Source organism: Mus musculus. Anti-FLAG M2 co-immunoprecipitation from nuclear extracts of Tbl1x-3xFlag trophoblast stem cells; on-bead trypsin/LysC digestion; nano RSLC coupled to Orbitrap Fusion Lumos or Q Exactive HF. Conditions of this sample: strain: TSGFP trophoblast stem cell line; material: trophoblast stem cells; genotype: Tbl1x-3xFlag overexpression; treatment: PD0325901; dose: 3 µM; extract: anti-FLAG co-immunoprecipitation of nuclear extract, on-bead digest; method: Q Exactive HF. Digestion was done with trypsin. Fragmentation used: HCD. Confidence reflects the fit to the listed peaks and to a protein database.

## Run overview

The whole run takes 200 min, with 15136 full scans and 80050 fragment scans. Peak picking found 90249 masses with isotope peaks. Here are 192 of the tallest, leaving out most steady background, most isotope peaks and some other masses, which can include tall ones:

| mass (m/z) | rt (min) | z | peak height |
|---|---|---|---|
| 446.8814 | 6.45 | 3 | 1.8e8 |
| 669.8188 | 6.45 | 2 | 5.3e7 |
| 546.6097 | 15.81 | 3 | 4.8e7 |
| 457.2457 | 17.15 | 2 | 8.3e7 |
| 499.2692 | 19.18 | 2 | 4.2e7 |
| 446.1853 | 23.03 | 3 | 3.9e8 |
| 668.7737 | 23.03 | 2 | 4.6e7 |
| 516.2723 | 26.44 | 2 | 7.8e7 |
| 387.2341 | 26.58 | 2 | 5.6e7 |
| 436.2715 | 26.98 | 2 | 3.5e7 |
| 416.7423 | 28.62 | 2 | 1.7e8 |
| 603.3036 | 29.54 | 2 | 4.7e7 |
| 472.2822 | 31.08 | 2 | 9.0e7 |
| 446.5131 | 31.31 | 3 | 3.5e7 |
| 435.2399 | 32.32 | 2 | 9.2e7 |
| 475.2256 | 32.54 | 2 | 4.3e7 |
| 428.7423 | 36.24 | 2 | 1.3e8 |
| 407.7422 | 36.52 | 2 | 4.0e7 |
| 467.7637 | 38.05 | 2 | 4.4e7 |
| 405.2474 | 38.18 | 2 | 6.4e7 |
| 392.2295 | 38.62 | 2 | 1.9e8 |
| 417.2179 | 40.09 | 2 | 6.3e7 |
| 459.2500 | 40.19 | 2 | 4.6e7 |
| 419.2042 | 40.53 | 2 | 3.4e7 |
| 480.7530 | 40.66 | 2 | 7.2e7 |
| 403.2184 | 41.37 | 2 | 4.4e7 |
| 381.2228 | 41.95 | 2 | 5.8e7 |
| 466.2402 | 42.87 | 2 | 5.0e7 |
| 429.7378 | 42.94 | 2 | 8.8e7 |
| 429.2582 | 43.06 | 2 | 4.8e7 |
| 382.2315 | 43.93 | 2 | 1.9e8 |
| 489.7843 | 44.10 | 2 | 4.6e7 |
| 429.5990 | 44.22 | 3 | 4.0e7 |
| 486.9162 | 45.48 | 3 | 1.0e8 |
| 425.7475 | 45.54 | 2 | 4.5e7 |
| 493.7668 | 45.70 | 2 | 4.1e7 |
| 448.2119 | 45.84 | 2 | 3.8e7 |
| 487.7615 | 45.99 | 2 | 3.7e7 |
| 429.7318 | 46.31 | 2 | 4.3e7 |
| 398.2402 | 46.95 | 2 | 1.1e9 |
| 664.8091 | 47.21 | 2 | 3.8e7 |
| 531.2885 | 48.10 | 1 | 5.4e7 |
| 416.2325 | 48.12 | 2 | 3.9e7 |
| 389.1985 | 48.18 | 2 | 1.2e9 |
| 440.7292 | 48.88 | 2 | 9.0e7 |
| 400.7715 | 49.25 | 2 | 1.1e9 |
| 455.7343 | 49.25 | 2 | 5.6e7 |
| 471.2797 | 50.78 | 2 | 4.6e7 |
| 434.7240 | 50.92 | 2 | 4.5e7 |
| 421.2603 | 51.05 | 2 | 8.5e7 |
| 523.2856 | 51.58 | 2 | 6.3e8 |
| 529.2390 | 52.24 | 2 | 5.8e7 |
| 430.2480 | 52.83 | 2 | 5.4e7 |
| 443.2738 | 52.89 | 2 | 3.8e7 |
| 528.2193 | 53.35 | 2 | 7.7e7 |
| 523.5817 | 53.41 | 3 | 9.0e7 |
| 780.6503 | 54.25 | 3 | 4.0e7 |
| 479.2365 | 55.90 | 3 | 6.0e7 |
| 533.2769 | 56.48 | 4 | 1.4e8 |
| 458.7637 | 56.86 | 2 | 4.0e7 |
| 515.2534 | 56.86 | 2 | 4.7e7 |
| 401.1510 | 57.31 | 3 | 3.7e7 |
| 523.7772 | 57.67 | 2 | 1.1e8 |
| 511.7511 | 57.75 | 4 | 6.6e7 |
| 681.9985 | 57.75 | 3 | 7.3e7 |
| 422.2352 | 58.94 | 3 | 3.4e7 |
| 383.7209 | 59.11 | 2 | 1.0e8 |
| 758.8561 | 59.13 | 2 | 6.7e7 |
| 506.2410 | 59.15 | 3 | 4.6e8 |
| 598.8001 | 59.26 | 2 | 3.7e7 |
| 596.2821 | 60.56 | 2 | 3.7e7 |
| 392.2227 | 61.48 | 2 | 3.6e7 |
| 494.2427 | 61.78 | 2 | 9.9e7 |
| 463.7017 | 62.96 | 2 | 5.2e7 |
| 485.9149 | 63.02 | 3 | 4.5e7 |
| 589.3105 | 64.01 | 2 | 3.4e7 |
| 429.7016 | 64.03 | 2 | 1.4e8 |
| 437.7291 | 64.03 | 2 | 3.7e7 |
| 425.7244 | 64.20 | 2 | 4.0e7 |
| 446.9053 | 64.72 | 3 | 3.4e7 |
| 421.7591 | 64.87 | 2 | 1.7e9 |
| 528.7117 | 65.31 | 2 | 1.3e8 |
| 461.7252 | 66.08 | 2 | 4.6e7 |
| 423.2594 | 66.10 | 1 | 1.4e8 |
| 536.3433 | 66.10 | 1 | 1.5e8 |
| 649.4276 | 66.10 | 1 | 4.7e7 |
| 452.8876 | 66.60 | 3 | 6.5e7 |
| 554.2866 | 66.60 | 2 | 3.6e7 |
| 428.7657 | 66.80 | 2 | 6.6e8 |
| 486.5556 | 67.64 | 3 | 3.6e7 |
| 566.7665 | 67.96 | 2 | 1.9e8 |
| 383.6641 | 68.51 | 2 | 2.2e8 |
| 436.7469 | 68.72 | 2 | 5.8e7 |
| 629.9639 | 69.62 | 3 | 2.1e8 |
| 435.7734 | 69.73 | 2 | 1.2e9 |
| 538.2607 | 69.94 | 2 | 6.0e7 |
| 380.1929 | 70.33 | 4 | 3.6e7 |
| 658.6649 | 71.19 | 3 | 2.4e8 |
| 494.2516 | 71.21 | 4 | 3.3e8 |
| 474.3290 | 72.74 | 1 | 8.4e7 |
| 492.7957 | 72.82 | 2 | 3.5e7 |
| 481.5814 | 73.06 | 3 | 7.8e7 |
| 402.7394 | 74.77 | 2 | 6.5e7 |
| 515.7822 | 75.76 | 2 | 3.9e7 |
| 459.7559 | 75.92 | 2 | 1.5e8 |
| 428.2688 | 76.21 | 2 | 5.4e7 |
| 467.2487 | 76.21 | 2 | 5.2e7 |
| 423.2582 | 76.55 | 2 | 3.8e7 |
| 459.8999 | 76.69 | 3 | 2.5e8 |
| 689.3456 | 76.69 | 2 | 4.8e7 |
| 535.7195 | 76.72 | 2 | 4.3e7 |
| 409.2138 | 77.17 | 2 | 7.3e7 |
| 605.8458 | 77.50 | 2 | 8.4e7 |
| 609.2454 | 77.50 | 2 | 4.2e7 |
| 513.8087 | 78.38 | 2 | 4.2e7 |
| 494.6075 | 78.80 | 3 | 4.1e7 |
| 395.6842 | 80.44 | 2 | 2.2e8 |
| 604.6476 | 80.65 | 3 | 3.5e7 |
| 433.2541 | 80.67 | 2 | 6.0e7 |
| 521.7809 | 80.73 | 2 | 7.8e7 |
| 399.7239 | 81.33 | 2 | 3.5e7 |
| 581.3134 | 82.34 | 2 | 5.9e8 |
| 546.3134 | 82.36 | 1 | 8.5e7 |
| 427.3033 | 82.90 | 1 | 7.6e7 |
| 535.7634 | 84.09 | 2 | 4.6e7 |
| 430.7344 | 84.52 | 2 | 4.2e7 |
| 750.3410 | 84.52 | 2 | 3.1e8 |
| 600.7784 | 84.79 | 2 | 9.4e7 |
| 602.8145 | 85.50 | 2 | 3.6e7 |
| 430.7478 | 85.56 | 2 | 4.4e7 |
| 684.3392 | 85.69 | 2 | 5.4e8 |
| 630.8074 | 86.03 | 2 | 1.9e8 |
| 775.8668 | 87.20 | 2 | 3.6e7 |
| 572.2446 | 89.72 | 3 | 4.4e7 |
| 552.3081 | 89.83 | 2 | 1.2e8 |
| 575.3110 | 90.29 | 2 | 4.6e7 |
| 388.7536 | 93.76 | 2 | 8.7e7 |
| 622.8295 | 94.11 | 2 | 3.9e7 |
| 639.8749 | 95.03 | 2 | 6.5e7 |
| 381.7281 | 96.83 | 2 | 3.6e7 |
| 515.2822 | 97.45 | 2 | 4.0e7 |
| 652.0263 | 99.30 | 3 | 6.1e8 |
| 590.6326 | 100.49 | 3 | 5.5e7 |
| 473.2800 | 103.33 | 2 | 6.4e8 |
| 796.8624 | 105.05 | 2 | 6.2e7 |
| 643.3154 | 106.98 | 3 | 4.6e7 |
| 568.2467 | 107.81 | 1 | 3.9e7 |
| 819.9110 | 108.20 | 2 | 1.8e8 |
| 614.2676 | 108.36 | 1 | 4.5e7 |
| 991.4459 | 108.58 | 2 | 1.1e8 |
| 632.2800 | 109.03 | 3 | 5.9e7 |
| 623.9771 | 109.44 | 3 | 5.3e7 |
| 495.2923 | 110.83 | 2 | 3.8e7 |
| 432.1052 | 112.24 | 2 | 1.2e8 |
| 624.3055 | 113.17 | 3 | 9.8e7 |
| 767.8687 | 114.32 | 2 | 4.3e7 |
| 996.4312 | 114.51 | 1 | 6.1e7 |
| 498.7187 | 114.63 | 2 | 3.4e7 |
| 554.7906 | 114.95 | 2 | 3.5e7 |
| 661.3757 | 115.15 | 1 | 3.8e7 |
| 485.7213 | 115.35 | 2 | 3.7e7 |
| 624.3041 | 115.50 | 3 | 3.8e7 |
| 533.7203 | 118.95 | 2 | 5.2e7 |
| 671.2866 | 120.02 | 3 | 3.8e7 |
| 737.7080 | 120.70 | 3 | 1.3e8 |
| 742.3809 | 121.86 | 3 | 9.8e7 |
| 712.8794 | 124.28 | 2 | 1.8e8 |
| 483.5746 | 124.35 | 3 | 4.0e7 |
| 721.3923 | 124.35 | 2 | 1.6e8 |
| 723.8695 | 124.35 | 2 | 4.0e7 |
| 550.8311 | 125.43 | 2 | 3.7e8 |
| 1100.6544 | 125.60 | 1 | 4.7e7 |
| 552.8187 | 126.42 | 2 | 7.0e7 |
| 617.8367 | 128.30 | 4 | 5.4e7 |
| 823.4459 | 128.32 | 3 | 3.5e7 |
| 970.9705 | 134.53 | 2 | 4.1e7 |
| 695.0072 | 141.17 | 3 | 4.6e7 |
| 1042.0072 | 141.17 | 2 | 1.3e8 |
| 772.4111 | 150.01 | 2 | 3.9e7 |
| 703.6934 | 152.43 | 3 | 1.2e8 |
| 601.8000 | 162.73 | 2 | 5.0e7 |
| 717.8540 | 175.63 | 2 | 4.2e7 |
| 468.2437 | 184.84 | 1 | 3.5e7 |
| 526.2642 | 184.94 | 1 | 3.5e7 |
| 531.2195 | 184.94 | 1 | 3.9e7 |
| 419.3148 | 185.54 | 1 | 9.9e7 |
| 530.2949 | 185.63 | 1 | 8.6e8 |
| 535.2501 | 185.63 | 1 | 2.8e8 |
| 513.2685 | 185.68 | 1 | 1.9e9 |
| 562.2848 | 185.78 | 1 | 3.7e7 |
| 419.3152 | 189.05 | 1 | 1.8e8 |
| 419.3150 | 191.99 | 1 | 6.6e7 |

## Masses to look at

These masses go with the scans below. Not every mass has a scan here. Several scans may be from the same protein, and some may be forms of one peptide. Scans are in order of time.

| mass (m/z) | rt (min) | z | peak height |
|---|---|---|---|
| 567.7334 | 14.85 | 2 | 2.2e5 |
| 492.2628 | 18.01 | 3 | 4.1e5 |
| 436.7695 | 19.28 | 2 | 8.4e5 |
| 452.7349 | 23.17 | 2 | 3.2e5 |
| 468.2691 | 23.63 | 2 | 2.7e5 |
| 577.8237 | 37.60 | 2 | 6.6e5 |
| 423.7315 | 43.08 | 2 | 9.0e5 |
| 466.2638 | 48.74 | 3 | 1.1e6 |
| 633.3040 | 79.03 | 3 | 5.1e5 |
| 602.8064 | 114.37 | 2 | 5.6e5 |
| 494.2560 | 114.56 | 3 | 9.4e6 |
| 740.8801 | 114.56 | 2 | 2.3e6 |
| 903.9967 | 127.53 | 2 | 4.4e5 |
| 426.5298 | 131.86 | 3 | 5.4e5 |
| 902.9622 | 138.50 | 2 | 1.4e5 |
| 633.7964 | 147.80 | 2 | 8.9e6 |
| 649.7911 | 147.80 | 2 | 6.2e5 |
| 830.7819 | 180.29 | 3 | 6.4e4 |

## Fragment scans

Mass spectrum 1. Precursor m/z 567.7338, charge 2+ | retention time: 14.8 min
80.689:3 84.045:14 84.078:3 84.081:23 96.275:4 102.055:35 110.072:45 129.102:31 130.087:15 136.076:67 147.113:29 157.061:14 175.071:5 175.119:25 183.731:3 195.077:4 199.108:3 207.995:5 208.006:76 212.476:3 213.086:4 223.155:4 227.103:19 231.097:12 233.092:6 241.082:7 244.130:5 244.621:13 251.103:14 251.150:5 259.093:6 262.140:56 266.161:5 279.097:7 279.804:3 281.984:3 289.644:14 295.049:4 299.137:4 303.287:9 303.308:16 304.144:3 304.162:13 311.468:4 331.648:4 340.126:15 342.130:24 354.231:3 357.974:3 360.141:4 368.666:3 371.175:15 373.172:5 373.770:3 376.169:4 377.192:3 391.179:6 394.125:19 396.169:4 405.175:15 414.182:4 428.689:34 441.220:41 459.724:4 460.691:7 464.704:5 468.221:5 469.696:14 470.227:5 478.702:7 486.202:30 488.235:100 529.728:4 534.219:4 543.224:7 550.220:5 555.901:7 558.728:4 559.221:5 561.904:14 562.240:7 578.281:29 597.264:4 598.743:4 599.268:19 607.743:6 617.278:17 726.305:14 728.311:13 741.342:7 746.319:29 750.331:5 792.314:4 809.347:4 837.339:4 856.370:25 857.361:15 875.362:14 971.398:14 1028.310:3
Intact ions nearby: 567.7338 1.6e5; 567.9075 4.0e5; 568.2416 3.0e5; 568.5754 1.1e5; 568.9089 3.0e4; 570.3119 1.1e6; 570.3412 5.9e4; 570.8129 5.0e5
Annotated peaks: 175.119 [y1+]; 304.162 [y2+]; 441.220 [y3+]; 578.281 [y4+]; 289.644 [y4++]; 741.342 [y5+]; 371.175 [y5++]; 856.370 [y6+]; 428.689 [y6++]; 971.398 [y7+]; 486.202 [y7++]; 279.097 [b2+]; 394.125 [b3+]; 251.103 [a2+]; 558.728 [p-H2O++]; 559.221 [p-NH3++]; 84.045 [immonium E-H2O]; 102.055 [immonium E]; 110.072 [immonium H]; 136.076 [immonium Y]
Sequence: YDDYHHER
Match probability: 0.99
Protein: Splicing factor 1 (Sf1, F6SRV1)

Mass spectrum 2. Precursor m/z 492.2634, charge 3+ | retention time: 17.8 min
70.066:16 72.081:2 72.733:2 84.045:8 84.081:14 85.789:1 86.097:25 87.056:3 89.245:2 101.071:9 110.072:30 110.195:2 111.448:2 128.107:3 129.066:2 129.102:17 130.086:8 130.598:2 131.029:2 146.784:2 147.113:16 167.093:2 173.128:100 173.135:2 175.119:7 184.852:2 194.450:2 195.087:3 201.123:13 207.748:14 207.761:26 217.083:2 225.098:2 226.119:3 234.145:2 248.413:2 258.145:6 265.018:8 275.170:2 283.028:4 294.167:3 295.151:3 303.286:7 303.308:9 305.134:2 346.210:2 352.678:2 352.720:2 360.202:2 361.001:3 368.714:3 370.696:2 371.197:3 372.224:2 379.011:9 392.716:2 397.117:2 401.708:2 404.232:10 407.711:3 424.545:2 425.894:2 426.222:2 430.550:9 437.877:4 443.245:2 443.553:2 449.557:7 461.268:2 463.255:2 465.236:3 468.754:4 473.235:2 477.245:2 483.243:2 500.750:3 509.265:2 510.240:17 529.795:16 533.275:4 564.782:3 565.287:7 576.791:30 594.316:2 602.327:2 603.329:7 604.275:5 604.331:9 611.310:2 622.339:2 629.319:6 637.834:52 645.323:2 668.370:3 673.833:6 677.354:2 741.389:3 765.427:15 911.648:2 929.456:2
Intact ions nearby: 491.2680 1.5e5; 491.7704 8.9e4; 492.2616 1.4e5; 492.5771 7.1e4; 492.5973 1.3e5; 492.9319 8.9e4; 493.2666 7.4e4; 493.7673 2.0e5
Annotated peaks: 147.113 [y1+]; 275.170 [y2+]; 346.210 [y3+]; 668.370 [y6+]; 765.427 [y7+]; 461.268 [y8++]; 529.795 [y9++]; 594.316 [y10++]; 637.834 [y11++]; 463.255 [y12+++]; 201.123 [b2+]; 565.287 [b10++]; 129.102 [y1-H2O+]; 130.086 [y1-NH3+]; 258.145 [y2-NH3+]; 629.319 [y11-NH3++]; 173.128 [a2+]; 217.083 [SE internal]; 226.119 [PQ internal]; 294.167 [HR internal]; 510.240 [SEHR internal]; 70.066 [immonium P]; 84.045 [immonium E-H2O]; 84.081 [immonium K-NH3]; 86.097 [immonium L/I]; 101.071 [immonium Q]; 110.072 [immonium H]
Sequence: SISEHRPPPQAQK
Match probability: 0.99
Protein: NHS-like protein 3 (Nhsl3, A2A7S8)

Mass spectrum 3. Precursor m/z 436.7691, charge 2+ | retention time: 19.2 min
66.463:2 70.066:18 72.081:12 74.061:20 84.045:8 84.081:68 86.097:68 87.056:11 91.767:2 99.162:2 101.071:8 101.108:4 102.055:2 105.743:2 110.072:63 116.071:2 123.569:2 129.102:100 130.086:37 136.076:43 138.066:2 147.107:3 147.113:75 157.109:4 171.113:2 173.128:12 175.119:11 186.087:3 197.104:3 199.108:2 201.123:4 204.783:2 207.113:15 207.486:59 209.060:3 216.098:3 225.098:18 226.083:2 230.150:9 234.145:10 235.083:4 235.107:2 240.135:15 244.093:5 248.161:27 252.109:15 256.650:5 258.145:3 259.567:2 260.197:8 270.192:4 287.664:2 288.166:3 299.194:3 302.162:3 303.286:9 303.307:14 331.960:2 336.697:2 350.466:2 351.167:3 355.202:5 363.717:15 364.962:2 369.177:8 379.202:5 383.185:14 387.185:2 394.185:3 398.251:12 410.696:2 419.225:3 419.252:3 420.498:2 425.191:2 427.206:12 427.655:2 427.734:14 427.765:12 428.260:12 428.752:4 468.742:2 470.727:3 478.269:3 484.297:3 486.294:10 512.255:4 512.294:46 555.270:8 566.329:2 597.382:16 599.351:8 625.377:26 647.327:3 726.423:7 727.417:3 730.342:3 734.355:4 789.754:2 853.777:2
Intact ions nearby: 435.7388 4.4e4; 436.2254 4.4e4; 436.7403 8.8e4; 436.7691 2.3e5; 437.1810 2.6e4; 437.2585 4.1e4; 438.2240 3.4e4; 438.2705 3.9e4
Annotated peaks: 147.113 [y1+]; 248.161 [y2+]; 270.192 [b2+]; 398.251 [b3+]; 512.294 [b4+]; 256.650 [b4++]; 625.377 [b5+]; 726.423 [b6+]; 363.717 [b6++]; 129.102 [y1-H2O+]; 130.086 [y1-NH3+]; 230.150 [y2-H2O+]; 355.202 [b6-NH3++]; 484.297 [a4+]; 597.382 [a5+]; 427.765 [p-H2O++]; 428.260 [p-NH3++]; 74.061 [immonium T]; 84.045 [immonium Q-NH3]; 84.081 [immonium K-NH3]; 86.097 [immonium L/I]; 87.056 [immonium N]; 101.071 [immonium Q]; 101.108 [immonium K]
Sequence: RLQNLTK
Match probability: 0.90
Protein: Outer kinetochore KNL1 complex subunit ZWINT (Zwint, Q9CQU5)

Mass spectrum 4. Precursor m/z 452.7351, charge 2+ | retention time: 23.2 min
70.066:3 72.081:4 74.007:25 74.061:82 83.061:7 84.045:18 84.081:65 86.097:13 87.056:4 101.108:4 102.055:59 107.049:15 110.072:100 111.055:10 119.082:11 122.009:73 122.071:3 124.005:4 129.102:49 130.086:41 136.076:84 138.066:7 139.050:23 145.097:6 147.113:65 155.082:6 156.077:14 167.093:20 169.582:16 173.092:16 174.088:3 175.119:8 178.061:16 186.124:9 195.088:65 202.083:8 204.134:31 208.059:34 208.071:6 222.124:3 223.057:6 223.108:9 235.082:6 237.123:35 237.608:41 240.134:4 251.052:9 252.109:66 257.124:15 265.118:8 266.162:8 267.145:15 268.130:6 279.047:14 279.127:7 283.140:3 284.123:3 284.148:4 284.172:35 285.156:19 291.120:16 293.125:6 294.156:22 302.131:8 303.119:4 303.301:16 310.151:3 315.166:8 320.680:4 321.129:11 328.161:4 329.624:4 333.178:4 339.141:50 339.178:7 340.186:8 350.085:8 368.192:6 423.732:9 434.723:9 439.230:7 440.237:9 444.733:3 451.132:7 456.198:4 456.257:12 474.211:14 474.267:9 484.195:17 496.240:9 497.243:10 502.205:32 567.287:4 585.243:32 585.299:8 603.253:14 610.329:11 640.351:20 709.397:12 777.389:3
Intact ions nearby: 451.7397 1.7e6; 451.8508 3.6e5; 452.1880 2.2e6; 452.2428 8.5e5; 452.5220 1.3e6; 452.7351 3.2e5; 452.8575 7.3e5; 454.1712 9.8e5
Annotated peaks: 175.119 [y1+]; 440.237 [y3+]; 640.351 [y5+]; 320.680 [y5++]; 265.118 [b2+]; 74.061 [a1+]; 237.123 [a2+]; 84.045 [immonium Q-NH3]; 86.097 [immonium L/I]; 110.072 [immonium H]; 136.076 [immonium Y]
Sequence: TYSLHQR
Match probability: 0.45
Protein: NHS-like protein 3 (Nhsl3, A2A7S8), if the peptide is right

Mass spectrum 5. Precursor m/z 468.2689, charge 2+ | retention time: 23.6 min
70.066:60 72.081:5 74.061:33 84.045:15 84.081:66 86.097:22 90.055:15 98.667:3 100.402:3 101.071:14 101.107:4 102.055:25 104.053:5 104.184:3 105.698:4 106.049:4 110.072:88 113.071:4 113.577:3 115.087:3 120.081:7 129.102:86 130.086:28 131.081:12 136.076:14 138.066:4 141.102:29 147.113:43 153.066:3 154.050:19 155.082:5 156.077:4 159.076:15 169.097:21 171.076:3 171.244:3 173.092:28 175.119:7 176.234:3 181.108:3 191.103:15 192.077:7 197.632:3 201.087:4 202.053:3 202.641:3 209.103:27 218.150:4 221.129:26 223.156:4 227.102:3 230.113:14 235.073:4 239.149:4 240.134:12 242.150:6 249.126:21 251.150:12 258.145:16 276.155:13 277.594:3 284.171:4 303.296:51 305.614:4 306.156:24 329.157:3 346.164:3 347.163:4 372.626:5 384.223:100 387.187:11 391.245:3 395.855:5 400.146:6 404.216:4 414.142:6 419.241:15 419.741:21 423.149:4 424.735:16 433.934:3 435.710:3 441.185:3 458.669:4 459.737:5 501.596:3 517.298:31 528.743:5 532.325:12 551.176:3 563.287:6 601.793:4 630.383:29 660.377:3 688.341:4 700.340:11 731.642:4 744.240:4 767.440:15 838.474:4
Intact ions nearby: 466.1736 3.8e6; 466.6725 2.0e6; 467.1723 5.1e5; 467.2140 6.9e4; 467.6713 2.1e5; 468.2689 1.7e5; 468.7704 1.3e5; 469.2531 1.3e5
Annotated peaks: 147.113 [y1+]; 276.155 [y2+]; 404.216 [y3+]; 517.298 [y4+]; 630.383 [y5+]; 767.440 [y6+]; 384.223 [y6++]; 838.474 [y7+]; 419.741 [y7++]; 169.097 [b2+]; 306.156 [b3+]; 419.241 [b4+]; 532.325 [b5+]; 660.377 [b6+]; 129.102 [y1-H2O+]; 130.086 [y1-NH3+]; 258.145 [y2-H2O+]; 387.187 [y3-NH3+]; 141.102 [a2+]; 391.245 [a4+]; 181.108 [AH-CO internal]; 209.103 [AH internal]; 223.156 [HI-CO internal]; 242.150 [LQ internal]; 251.150 [HI internal]; 70.066 [immonium P]; 84.045 [immonium E-H2O]; 84.081 [immonium K-NH3]; 86.097 [immonium L/I]; 101.071 [immonium Q]; 101.107 [immonium K]; 102.055 [immonium E]; 110.072 [immonium H]
Sequence: PAHILQEK
Match probability: 0.90

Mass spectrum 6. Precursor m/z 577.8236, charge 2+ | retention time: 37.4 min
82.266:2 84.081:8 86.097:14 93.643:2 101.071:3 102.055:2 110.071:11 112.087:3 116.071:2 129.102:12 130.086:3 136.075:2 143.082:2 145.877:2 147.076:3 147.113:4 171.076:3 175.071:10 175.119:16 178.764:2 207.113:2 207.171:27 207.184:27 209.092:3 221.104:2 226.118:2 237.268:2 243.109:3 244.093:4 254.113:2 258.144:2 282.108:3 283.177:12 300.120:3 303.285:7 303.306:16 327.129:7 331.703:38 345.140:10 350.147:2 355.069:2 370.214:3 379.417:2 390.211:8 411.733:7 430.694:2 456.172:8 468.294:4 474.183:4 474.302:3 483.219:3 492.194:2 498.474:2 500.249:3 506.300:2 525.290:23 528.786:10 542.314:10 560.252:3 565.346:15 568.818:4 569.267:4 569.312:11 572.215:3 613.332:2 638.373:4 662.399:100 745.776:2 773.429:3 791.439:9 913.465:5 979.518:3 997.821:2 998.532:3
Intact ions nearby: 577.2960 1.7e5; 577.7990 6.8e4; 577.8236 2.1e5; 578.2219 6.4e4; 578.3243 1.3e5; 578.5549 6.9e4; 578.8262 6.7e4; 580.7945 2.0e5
Annotated peaks: none made
Sequence: not identified

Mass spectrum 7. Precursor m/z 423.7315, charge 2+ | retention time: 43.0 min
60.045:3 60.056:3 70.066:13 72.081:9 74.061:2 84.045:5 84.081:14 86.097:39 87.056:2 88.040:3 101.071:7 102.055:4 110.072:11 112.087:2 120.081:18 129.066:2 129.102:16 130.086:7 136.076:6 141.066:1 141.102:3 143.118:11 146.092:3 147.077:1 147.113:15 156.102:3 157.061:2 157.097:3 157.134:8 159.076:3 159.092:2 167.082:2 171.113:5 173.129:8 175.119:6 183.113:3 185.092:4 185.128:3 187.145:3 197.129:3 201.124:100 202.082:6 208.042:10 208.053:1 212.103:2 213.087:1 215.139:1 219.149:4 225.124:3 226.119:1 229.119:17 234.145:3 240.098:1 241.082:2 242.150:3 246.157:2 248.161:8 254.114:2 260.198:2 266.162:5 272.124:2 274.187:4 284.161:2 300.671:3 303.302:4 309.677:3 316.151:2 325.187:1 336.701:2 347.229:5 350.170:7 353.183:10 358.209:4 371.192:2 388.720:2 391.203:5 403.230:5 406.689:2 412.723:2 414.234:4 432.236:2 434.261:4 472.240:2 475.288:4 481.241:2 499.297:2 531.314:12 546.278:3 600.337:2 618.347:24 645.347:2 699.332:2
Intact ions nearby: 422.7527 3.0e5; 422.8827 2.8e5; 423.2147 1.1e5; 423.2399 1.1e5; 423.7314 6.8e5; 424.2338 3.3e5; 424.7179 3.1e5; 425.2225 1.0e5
Annotated peaks: 147.113 [y1+]; 248.161 [y2+]; 347.229 [y3+]; 434.261 [y4+]; 531.314 [y5+]; 266.162 [y5++]; 618.347 [y6+]; 309.677 [y6++]; 229.119 [b2+]; 316.151 [b3+]; 129.102 [y1-H2O+]; 130.086 [y1-NH3+]; 600.337 [y6-H2O+]; 300.671 [y6-H2O++]; 88.040 [a1+]; 201.124 [a2+]; 157.097 [SP-CO internal]; 167.082 [SP-H2O internal]; 185.092 [SP internal]; 254.114 [SPS-H2O internal]; 272.124 [SPS internal]; 284.161 [PSV internal]; 371.192 [SPSV internal]; 60.045 [immonium S]; 70.066 [immonium P]; 72.081 [immonium V]; 74.061 [immonium T]; 84.081 [immonium K-NH3]; 86.097 [immonium L/I]
Sequence: DISPSVTK
Match probability: 0.99
Protein: RING1 and YY1-binding protein (Rybp, Q8CCI5)

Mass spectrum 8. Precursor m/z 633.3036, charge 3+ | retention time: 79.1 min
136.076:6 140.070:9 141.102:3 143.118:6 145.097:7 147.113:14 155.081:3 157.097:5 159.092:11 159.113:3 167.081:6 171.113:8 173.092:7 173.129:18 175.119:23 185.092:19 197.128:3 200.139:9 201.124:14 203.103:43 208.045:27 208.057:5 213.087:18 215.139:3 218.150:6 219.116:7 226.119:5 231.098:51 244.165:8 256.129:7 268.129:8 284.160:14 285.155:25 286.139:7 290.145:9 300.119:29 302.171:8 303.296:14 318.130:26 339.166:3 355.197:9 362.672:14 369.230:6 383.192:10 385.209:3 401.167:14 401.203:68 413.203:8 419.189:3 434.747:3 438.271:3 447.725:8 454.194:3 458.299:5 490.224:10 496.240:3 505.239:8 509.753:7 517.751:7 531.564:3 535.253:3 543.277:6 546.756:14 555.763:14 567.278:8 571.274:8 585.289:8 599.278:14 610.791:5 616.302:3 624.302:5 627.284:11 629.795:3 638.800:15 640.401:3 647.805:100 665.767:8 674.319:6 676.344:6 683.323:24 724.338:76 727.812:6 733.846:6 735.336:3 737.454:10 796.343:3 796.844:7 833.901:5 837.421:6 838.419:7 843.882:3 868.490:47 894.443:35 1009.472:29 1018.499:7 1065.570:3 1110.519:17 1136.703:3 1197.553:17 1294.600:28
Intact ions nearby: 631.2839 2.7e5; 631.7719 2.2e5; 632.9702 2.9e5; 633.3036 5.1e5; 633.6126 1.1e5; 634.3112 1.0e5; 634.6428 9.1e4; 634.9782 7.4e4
Annotated peaks: 175.119 [y1+]; 290.145 [y2+]; 419.189 [y3+]; 490.224 [y4+]; 627.284 [y5+]; 724.338 [y6+]; 362.672 [y6++]; 837.421 [y7+]; 894.443 [y8+]; 447.725 [y8++]; 1009.472 [y9+]; 505.239 [y9++]; 1110.519 [y10+]; 555.763 [y10++]; 1197.553 [y11+]; 599.278 [y11++]; 1294.600 [y12+]; 647.805 [y12++]; 683.323 [y13++]; 733.846 [y14++]; 833.901 [y16++]; 231.098 [b2+]; 318.130 [b3+]; 546.756 [y10-H2O++]; 638.800 [y12-H2O++]; 674.319 [y13-H2O++]; 213.087 [b2-H2O+]; 300.119 [b3-H2O+]; 413.203 [b4-H2O+]; 585.289 [b6-H2O+]; 203.103 [a2+]; 143.118 [GL-CO internal]; 145.097 [TA-CO internal]; 155.081 [TA-H2O internal]; 157.097 [PS-CO internal]; 167.081 [PS-H2O internal]; 171.113 [GL internal]; 173.092 [TA internal]; 173.129 [SL-CO internal]; 185.092 [PS internal]; 197.128 [LT-H2O internal]; 201.124 [SL internal]; 215.139 [LT internal]; 256.129 [APS internal]; 268.129 [PST-H2O internal]; 284.160 [SLT-H2O internal]; 286.139 [PST internal]; 302.171 [SLT internal]; 383.192 [N(+0.98)GLP internal]; 401.167 [PSTN(+0.98) internal]; 571.274 [PSTN(+0.98)GL internal]; 838.419 [y7+ isotope]
Sequence: TESLTAPSTN(+0.98)GLPHAEDR selected as M+1
Match probability: 0.90
Protein: NHS-like protein 3 (Nhsl3, A2A7S8)

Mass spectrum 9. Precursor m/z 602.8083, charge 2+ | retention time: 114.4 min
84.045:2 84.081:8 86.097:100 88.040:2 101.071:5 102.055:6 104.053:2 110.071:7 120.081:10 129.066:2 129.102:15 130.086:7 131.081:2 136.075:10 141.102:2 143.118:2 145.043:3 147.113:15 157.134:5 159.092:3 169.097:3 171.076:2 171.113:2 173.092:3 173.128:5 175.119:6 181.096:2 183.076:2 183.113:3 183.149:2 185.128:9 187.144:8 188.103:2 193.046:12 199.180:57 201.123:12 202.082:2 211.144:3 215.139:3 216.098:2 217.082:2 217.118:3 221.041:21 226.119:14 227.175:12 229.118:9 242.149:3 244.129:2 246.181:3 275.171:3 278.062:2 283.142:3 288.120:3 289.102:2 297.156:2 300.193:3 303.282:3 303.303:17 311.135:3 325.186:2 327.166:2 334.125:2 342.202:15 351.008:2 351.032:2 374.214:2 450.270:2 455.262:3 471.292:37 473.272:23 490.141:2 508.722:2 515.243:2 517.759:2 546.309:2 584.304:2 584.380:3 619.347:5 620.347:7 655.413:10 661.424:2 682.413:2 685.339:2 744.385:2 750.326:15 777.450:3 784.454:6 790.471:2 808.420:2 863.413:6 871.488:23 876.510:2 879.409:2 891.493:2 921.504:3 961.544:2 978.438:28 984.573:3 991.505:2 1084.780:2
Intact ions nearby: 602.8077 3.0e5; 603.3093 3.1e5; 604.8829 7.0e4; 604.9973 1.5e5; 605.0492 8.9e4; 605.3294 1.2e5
Annotated peaks: 147.113 [y1+]; 246.181 [y2+]; 471.292 [y4+]; 584.380 [y5+]; 655.413 [y6+]; 784.454 [y7+]; 871.488 [y8+]; 984.573 [y9+]; 221.041 [b2+]; 334.125 [b3+]; 129.102 [y1-H2O+]; 130.086 [y1-NH3+]; 193.046 [a2+]; 288.120 [SEA internal]; 325.186 [PQV internal]; 84.045 [immonium E-H2O]; 84.081 [immonium K-NH3]; 86.097 [immonium L/I]; 101.071 [immonium Q]; 102.055 [immonium E]
Sequence: C(+45.99)ALSEALPQVK
Match probability: 0.98
Protein: Outer kinetochore KNL1 complex subunit ZWINT (Zwint, Q9CQU5)
Further peaks fit a co-eluting peptide: LIDLC(+45.99)QPTQK (2+, m/z 602.81): 227.175 [b2+]; 275.171 [y2+]; 342.202 [b3+]; 473.272 [y4+]; 750.326 [y6+]; 863.413 [y7+]; 978.438 [y8+]

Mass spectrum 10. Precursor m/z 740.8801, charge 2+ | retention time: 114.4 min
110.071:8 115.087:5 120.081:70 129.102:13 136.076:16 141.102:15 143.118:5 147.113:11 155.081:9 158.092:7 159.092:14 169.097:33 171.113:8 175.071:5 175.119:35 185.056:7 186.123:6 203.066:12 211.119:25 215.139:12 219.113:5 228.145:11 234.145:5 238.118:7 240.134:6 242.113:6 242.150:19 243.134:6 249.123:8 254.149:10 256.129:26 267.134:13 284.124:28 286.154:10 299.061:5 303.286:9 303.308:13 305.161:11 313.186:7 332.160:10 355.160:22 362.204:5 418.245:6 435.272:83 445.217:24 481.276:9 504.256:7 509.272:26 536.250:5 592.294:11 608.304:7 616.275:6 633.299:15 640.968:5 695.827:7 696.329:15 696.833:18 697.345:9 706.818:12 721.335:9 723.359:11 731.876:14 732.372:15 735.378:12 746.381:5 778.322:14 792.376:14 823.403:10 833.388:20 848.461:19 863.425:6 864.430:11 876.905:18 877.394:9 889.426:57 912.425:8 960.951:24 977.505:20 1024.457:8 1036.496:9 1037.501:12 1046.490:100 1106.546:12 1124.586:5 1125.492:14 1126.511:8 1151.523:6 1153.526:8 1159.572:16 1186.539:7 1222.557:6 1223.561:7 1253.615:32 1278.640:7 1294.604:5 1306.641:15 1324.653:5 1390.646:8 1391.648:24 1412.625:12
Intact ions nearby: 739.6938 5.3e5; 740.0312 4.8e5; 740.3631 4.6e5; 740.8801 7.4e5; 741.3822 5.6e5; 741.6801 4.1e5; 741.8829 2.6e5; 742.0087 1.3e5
Annotated peaks: 175.119 [y1+]; 435.272 [y3+]; 735.378 [y6+]; 848.461 [y7+]; 977.505 [y8+]; 1106.546 [y9+]; 1253.615 [y10+]; 228.145 [b2+]; 504.256 [b4+]; 633.299 [b5+]; 746.381 [b6+]; 1046.490 [b9+]; 1159.572 [b10+]; 1306.641 [b11+]; 158.092 [y1-NH3+]; 305.161 [y2-NH3+]; 418.245 [y3-NH3+]; 211.119 [b2-NH3+]; 616.275 [b5-NH3+]; 1278.640 [a11+]; 731.876 [p-H2O++]; 732.372 [p-NH3++]; 120.081 [immonium F]
Sequence: ARFEELNADLFR
Match probability: 0.99
Protein: Heat shock cognate 71 kDa protein (Hspa8, P63017) (or a close relative)
Further peaks fit a co-eluting peptide: GLAITFVSDENDAK (2+, m/z 740.37): 147.113 [y1+]; 171.113 [b2+]; 242.150 [b3+]; 778.322 [y7+]; 877.394 [y8+]; 1024.457 [y9+]

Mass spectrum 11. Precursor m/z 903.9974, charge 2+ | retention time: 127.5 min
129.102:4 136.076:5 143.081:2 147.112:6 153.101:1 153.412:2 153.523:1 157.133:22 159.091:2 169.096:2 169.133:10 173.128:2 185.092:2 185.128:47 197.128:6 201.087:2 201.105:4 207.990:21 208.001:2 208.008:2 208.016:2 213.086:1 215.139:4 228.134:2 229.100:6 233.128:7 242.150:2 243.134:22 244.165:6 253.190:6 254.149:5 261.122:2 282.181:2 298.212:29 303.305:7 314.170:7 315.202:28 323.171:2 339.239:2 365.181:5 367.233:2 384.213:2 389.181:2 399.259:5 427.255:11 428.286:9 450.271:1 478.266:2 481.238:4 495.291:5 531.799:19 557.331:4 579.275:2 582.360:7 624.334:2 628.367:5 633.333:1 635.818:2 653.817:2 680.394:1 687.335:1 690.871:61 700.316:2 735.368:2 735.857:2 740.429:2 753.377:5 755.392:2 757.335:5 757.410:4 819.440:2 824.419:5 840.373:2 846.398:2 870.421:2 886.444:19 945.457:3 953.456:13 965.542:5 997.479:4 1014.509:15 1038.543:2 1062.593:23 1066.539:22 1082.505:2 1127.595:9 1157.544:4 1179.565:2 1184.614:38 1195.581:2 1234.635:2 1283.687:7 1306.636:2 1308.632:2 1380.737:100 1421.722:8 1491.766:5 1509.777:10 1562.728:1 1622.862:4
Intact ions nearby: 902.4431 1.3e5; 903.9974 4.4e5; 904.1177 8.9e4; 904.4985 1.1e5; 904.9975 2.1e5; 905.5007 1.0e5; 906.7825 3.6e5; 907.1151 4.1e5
Annotated peaks: 147.112 [y1+]; 315.202 [y3+]; 428.286 [y4+]; 557.331 [y5+]; 628.367 [y6+]; 757.410 [y7+]; 886.444 [y8+]; 1014.509 [y9+]; 1127.595 [y10+]; 1184.614 [y11+]; 1283.687 [y12+]; 1380.737 [y13+]; 690.871 [y13++]; 1509.777 [y14+]; 755.392 [y14++]; 1622.862 [y15+]; 185.128 [b2+]; 298.212 [b3+]; 427.255 [b4+]; 680.394 [b7+]; 129.102 [y1-H2O+]; 997.479 [y9-NH3+]; 1491.766 [y14-H2O+]; 157.133 [a2+]; 399.259 [a4+]; 169.096 [PA internal]; 169.133 [PV-CO internal]; 197.128 [PV internal]; 201.087 [EA internal]; 215.139 [LE-CO internal]; 242.150 [LQ internal]; 243.134 [LE internal]; 254.149 [PVG internal]; 282.181 [LPA internal]; 314.170 [AEL internal]; 367.233 [PVGL internal]; 495.291 [PVGLQ internal]; 624.334 [PVGLQE internal]
Sequence: AILEPVGLQEEAELPAK
Match probability: 0.99
Protein: Outer kinetochore KNL1 complex subunit ZWINT (Zwint, Q9CQU5)

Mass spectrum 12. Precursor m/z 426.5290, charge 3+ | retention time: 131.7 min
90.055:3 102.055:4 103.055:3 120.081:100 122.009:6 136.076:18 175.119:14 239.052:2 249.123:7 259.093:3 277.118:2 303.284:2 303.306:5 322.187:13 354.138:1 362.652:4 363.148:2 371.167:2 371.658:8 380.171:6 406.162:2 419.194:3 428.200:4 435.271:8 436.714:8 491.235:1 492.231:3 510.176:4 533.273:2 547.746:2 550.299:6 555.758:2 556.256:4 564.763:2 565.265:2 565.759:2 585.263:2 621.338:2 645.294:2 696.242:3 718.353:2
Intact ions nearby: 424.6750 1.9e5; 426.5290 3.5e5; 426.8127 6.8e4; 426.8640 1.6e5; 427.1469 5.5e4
Relative to scan 10, this peptide measures about 203.18 Da lighter. The peaks in common include that scan's y1+ and y3+. Shifted by that mass: that scan's y7+ to 645.294 (y5+ here).
Annotated peaks: 175.119 [y1+]; 322.187 [y2+]; 435.271 [y3+]; 645.294 [y5+]; 380.171 [y6++]; 436.714 [y7++]; 565.759 [y9++]; 277.118 [b2+]; 406.162 [b3+]; 371.167 [y6-H2O++]; 371.658 [y6-NH3++]; 428.200 [y7-NH3++]; 492.231 [y8-H2O++]; 249.123 [a2+]; 259.093 [EE internal]; 102.055 [immonium E]; 120.081 [immonium F]
Sequence: FEELNADLFR with an aluminium ion in place of three protons (+23.958 Da); the site is not settled
Match probability: 0.90
Protein: Heat shock cognate 71 kDa protein (Hspa8, P63017) (or a close relative)

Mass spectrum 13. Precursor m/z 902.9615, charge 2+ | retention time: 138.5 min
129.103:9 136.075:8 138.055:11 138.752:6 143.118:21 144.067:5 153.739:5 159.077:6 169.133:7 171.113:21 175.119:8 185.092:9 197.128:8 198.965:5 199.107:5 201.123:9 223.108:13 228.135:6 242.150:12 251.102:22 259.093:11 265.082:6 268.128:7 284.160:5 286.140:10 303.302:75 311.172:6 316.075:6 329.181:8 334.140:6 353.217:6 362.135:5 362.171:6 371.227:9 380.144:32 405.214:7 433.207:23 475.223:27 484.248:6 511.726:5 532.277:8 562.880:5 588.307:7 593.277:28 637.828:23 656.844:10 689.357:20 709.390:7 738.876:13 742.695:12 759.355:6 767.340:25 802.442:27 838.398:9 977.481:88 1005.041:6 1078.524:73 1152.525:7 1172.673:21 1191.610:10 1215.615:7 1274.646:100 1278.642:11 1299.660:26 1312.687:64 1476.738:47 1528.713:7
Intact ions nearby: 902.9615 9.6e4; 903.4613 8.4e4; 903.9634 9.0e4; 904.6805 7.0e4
Annotated peaks: 593.277 [y5+]; 767.340 [y7+]; 977.481 [y9+]; 1078.524 [y10+]; 1191.610 [y11+]; 1278.642 [y12+]; 1476.738 [y14+]; 738.876 [y14++]; 171.113 [b2+]; 242.150 [b3+]; 329.181 [b4+]; 129.103 [y1-H2O+]; 311.172 [b4-H2O+]; 709.390 [b8-H2O+]; 143.118 [a2+]; 268.128 [SPT-H2O internal]; 286.140 [SPT internal]
Sequence: GLASPTSITPISSPLC(+45.99)SK
Match probability: 0.99
Protein: Supervillin (Svil, Q8K4L3)

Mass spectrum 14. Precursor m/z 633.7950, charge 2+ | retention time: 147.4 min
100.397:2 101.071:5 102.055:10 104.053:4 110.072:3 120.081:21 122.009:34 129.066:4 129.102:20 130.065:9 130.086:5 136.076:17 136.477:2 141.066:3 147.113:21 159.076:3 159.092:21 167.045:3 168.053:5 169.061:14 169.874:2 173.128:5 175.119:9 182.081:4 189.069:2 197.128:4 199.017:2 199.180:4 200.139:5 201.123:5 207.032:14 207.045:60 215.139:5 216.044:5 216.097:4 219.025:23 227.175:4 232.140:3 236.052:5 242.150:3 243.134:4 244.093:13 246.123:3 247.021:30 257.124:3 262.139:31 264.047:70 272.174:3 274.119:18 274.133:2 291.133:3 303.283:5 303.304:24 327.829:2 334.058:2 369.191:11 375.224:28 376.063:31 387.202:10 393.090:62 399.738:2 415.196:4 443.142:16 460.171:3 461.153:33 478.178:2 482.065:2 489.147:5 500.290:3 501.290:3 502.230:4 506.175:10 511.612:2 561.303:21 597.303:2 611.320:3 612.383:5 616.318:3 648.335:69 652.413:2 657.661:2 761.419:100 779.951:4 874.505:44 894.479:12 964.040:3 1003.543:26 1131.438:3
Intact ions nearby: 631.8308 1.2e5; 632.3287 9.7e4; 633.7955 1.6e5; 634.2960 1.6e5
Annotated peaks: 147.113 [y1+]; 262.139 [y2+]; 375.224 [y3+]; 561.303 [y4+]; 648.335 [y5+]; 761.419 [y6+]; 874.505 [y7+]; 1003.543 [y8+]; 264.047 [b2+]; 393.090 [b3+]; 506.175 [b4+]; 129.102 [y1-H2O+]; 130.086 [y1-NH3+]; 247.021 [b2-NH3+]; 376.063 [b3-NH3+]; 489.147 [b4-NH3+]; 122.009 [a1+]; 236.052 [a2+]; 478.178 [a4+]; 173.128 [IS-CO internal]; 199.180 [II-CO internal]; 201.123 [IS internal]; 215.139 [EI-CO internal]; 216.097 [NE-CO internal]; 227.175 [II internal]; 243.134 [EI internal]; 244.093 [NE internal]; 246.123 [SW-CO internal]; 274.119 [SW internal]; 369.191 [ISW-H2O internal]; 387.202 [ISW internal]; 415.196 [WLD internal]; 500.290 [IISW internal]; 502.230 [SWLD internal]; 102.055 [immonium E]; 159.092 [immonium W]
Sequence: C(+45.99)NEIISWLDK
Match probability: 0.99
Protein: Heat shock cognate 71 kDa protein (Hspa8, P63017)

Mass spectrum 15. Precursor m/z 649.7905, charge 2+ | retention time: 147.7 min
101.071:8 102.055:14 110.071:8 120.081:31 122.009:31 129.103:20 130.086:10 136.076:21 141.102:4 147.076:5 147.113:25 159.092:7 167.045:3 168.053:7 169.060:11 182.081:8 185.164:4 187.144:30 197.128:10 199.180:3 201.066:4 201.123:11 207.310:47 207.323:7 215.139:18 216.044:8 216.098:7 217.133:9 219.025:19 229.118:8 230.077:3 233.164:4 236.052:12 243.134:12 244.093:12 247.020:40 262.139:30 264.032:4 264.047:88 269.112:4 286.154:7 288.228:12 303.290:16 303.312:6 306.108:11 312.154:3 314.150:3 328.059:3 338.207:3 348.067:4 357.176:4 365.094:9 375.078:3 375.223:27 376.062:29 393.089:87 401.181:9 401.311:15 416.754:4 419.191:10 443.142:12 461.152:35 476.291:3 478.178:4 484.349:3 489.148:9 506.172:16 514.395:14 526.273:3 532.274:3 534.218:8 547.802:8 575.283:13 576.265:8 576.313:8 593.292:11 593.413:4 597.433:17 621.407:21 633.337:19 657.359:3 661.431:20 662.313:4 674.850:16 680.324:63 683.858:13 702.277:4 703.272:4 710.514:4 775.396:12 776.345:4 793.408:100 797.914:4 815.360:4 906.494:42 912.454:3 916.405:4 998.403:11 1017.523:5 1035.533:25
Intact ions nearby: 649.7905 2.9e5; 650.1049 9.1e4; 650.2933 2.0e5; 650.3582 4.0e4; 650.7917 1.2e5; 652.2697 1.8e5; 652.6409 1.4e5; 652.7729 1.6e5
Relative to scan 14, this peptide measures about 31.99 Da heavier. Recurring here: that scan's b2+, b3+, b4+, y1+, y2+ and y3+. Shifted by that mass: scan 14's y4+ to 593.292, y5+ to 680.324, y6+ to 793.408, y7+ to 906.494, y8+ to 1035.533.
Annotated peaks: 147.113 [y1+]; 262.139 [y2+]; 375.223 [y3+]; 593.292 [y4+]; 680.324 [y5+]; 793.408 [y6+]; 906.494 [y7+]; 1035.533 [y8+]; 264.047 [b2+]; 393.089 [b3+]; 506.172 [b4+]; 129.103 [y1-H2O+]; 130.086 [y1-NH3+]; 575.283 [y4-H2O+]; 576.265 [y4-NH3+]; 662.313 [y5-H2O+]; 775.396 [y6-H2O+]; 1017.523 [y8-H2O+]; 247.020 [b2-NH3+]; 375.078 [b3-H2O+]; 376.062 [b3-NH3+]; 489.148 [b4-NH3+]; 122.009 [a1+]; 236.052 [a2+]; 365.094 [a3+]; 478.178 [a4+]; 201.123 [IS internal]; 215.139 [EI-CO internal]; 216.098 [NE-CO internal]; 229.118 [LD internal]; 243.134 [EI internal]; 244.093 [NE internal]; 306.108 [SW(+31.99) internal]; 357.176 [NEI internal]; 401.181 [ISW(+31.99)-H2O internal]; 419.191 [ISW(+31.99) internal]; 532.274 [IISW(+31.99) internal]; 534.218 [SW(+31.99)LD internal]; 102.055 [immonium E]; 159.092 [immonium W]
Sequence: C(+45.99)NEIISW(+31.99)LDK
Match probability: 0.90
Protein: Heat shock cognate 71 kDa protein (Hspa8, P63017)

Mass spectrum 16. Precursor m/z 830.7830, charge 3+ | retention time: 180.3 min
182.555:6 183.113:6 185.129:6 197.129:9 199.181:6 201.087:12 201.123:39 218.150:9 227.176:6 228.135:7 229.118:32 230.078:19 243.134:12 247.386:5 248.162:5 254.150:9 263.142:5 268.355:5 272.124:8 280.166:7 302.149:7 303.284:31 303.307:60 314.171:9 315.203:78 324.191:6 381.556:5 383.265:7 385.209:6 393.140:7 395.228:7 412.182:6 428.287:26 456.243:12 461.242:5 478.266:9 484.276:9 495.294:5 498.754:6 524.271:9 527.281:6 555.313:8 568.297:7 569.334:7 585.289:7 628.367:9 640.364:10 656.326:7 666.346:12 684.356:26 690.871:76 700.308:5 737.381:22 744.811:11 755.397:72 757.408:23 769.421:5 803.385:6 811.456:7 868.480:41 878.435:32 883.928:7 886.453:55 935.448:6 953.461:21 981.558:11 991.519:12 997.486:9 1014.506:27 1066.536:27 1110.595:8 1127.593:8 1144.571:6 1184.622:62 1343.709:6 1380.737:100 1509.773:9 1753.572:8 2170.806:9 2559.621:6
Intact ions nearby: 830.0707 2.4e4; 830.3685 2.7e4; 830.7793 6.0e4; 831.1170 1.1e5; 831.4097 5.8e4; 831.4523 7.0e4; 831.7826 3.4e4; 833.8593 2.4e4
Against scan 11, the neutral mass is about 683.35 Da heavier. The peaks in common include scan 11's y7+, y8+, y9+, y10+, y11+, y13+, y13++ and y14+. Moved by the same mass: that scan's b2+ to 868.480 (b9+ here), b3+ to 981.558 (b10+ here), b4+ to 1110.595 (b11+ here).
Annotated peaks: 218.150 [y2+]; 315.203 [y3+]; 428.287 [y4+]; 628.367 [y6+]; 757.408 [y7+]; 886.453 [y8+]; 1014.506 [y9+]; 1127.593 [y10+]; 1184.622 [y11+]; 1380.737 [y13+]; 690.871 [y13++]; 1509.773 [y14+]; 229.118 [b2+]; 684.356 [b7+]; 755.397 [b8+]; 868.480 [b9+]; 981.558 [b10+]; 1110.595 [b11+]; 997.486 [y9-NH3+]; 498.754 [y9-H2O++]; 324.191 [b3-H2O+]; 395.228 [b4-H2O+]; 524.271 [b5-H2O+]; 666.346 [b7-H2O+]; 737.381 [b8-H2O+]; 201.123 [a2+]; 185.129 [LA internal]; 197.129 [PV internal]; 199.181 [IL-CO internal]; 201.087 [AE internal]; 227.176 [IL internal]; 243.134 [LE internal]; 254.150 [PVG internal]; 272.124 [AEA internal]; 314.171 [LAE internal]; 385.209 [LAEA internal]; 495.294 [PVGLQ internal]
Sequence: EVLAEAAAILEPVGLQEEAELPAK
Match probability: 0.99
Protein: Outer kinetochore KNL1 complex subunit ZWINT (Zwint, Q9CQU5)

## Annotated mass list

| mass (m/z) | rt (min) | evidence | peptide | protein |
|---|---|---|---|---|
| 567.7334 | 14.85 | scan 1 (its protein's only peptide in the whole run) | YDDYHHER | Sf1 (rests on one peptide) |
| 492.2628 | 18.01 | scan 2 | SISEHRPPPQAQK | Nhsl3 |
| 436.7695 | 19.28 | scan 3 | RLQNLTK | Zwint |
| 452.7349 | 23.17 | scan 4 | TYSLHQR (only a guess) | Nhsl3, if the peptide is right |
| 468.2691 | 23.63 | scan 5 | PAHILQEK | - |
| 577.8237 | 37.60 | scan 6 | no label | - |
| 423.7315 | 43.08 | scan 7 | DISPSVTK | Rybp |
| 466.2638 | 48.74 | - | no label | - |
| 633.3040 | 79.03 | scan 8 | TESLTAPSTN(+0.98)GLPHAEDR selected as M+1 | Nhsl3 |
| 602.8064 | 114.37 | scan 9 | C(+45.99)ALSEALPQVK | Zwint |
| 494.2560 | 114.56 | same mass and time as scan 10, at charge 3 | ARFEELNADLFR | Hspa8 (or a close relative) |
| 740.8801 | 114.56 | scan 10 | ARFEELNADLFR | Hspa8 (or a close relative) |
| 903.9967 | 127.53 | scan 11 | AILEPVGLQEEAELPAK | Zwint |
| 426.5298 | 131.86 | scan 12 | FEELNADLFR with an aluminium ion in place of three protons (+23.958 Da); the site is not settled | Hspa8 (or a close relative) |
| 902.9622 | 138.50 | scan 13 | GLASPTSITPISSPLC(+45.99)SK | Svil |
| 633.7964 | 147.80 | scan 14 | C(+45.99)NEIISWLDK | Hspa8 |
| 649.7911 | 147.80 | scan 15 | C(+45.99)NEIISW(+31.99)LDK | Hspa8 |
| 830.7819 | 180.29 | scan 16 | EVLAEAAAILEPVGLQEEAELPAK | Zwint |

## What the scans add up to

- Scans 2 and 8: 2 peptides of NHS-like protein 3 (Nhsl3, A2A7S8). These scans cover residues 926-938 and 965-982 of its 1013 residues. Scan 4 may belong here too.
- Scans 3, 9, 11 and 16: 4 peptides of Outer kinetochore KNL1 complex subunit ZWINT (Zwint, Q9CQU5). These scans cover residues 20-43, 118-128 and 168-174 of its 252 residues.
- Scans 10, 12, 14 and 15: 3 peptides of Heat shock cognate 71 kDa protein (Hspa8, P63017). These scans cover residues 300-311 and 574-583 of its 646 residues. 2 of the peptides could also come from a close relative.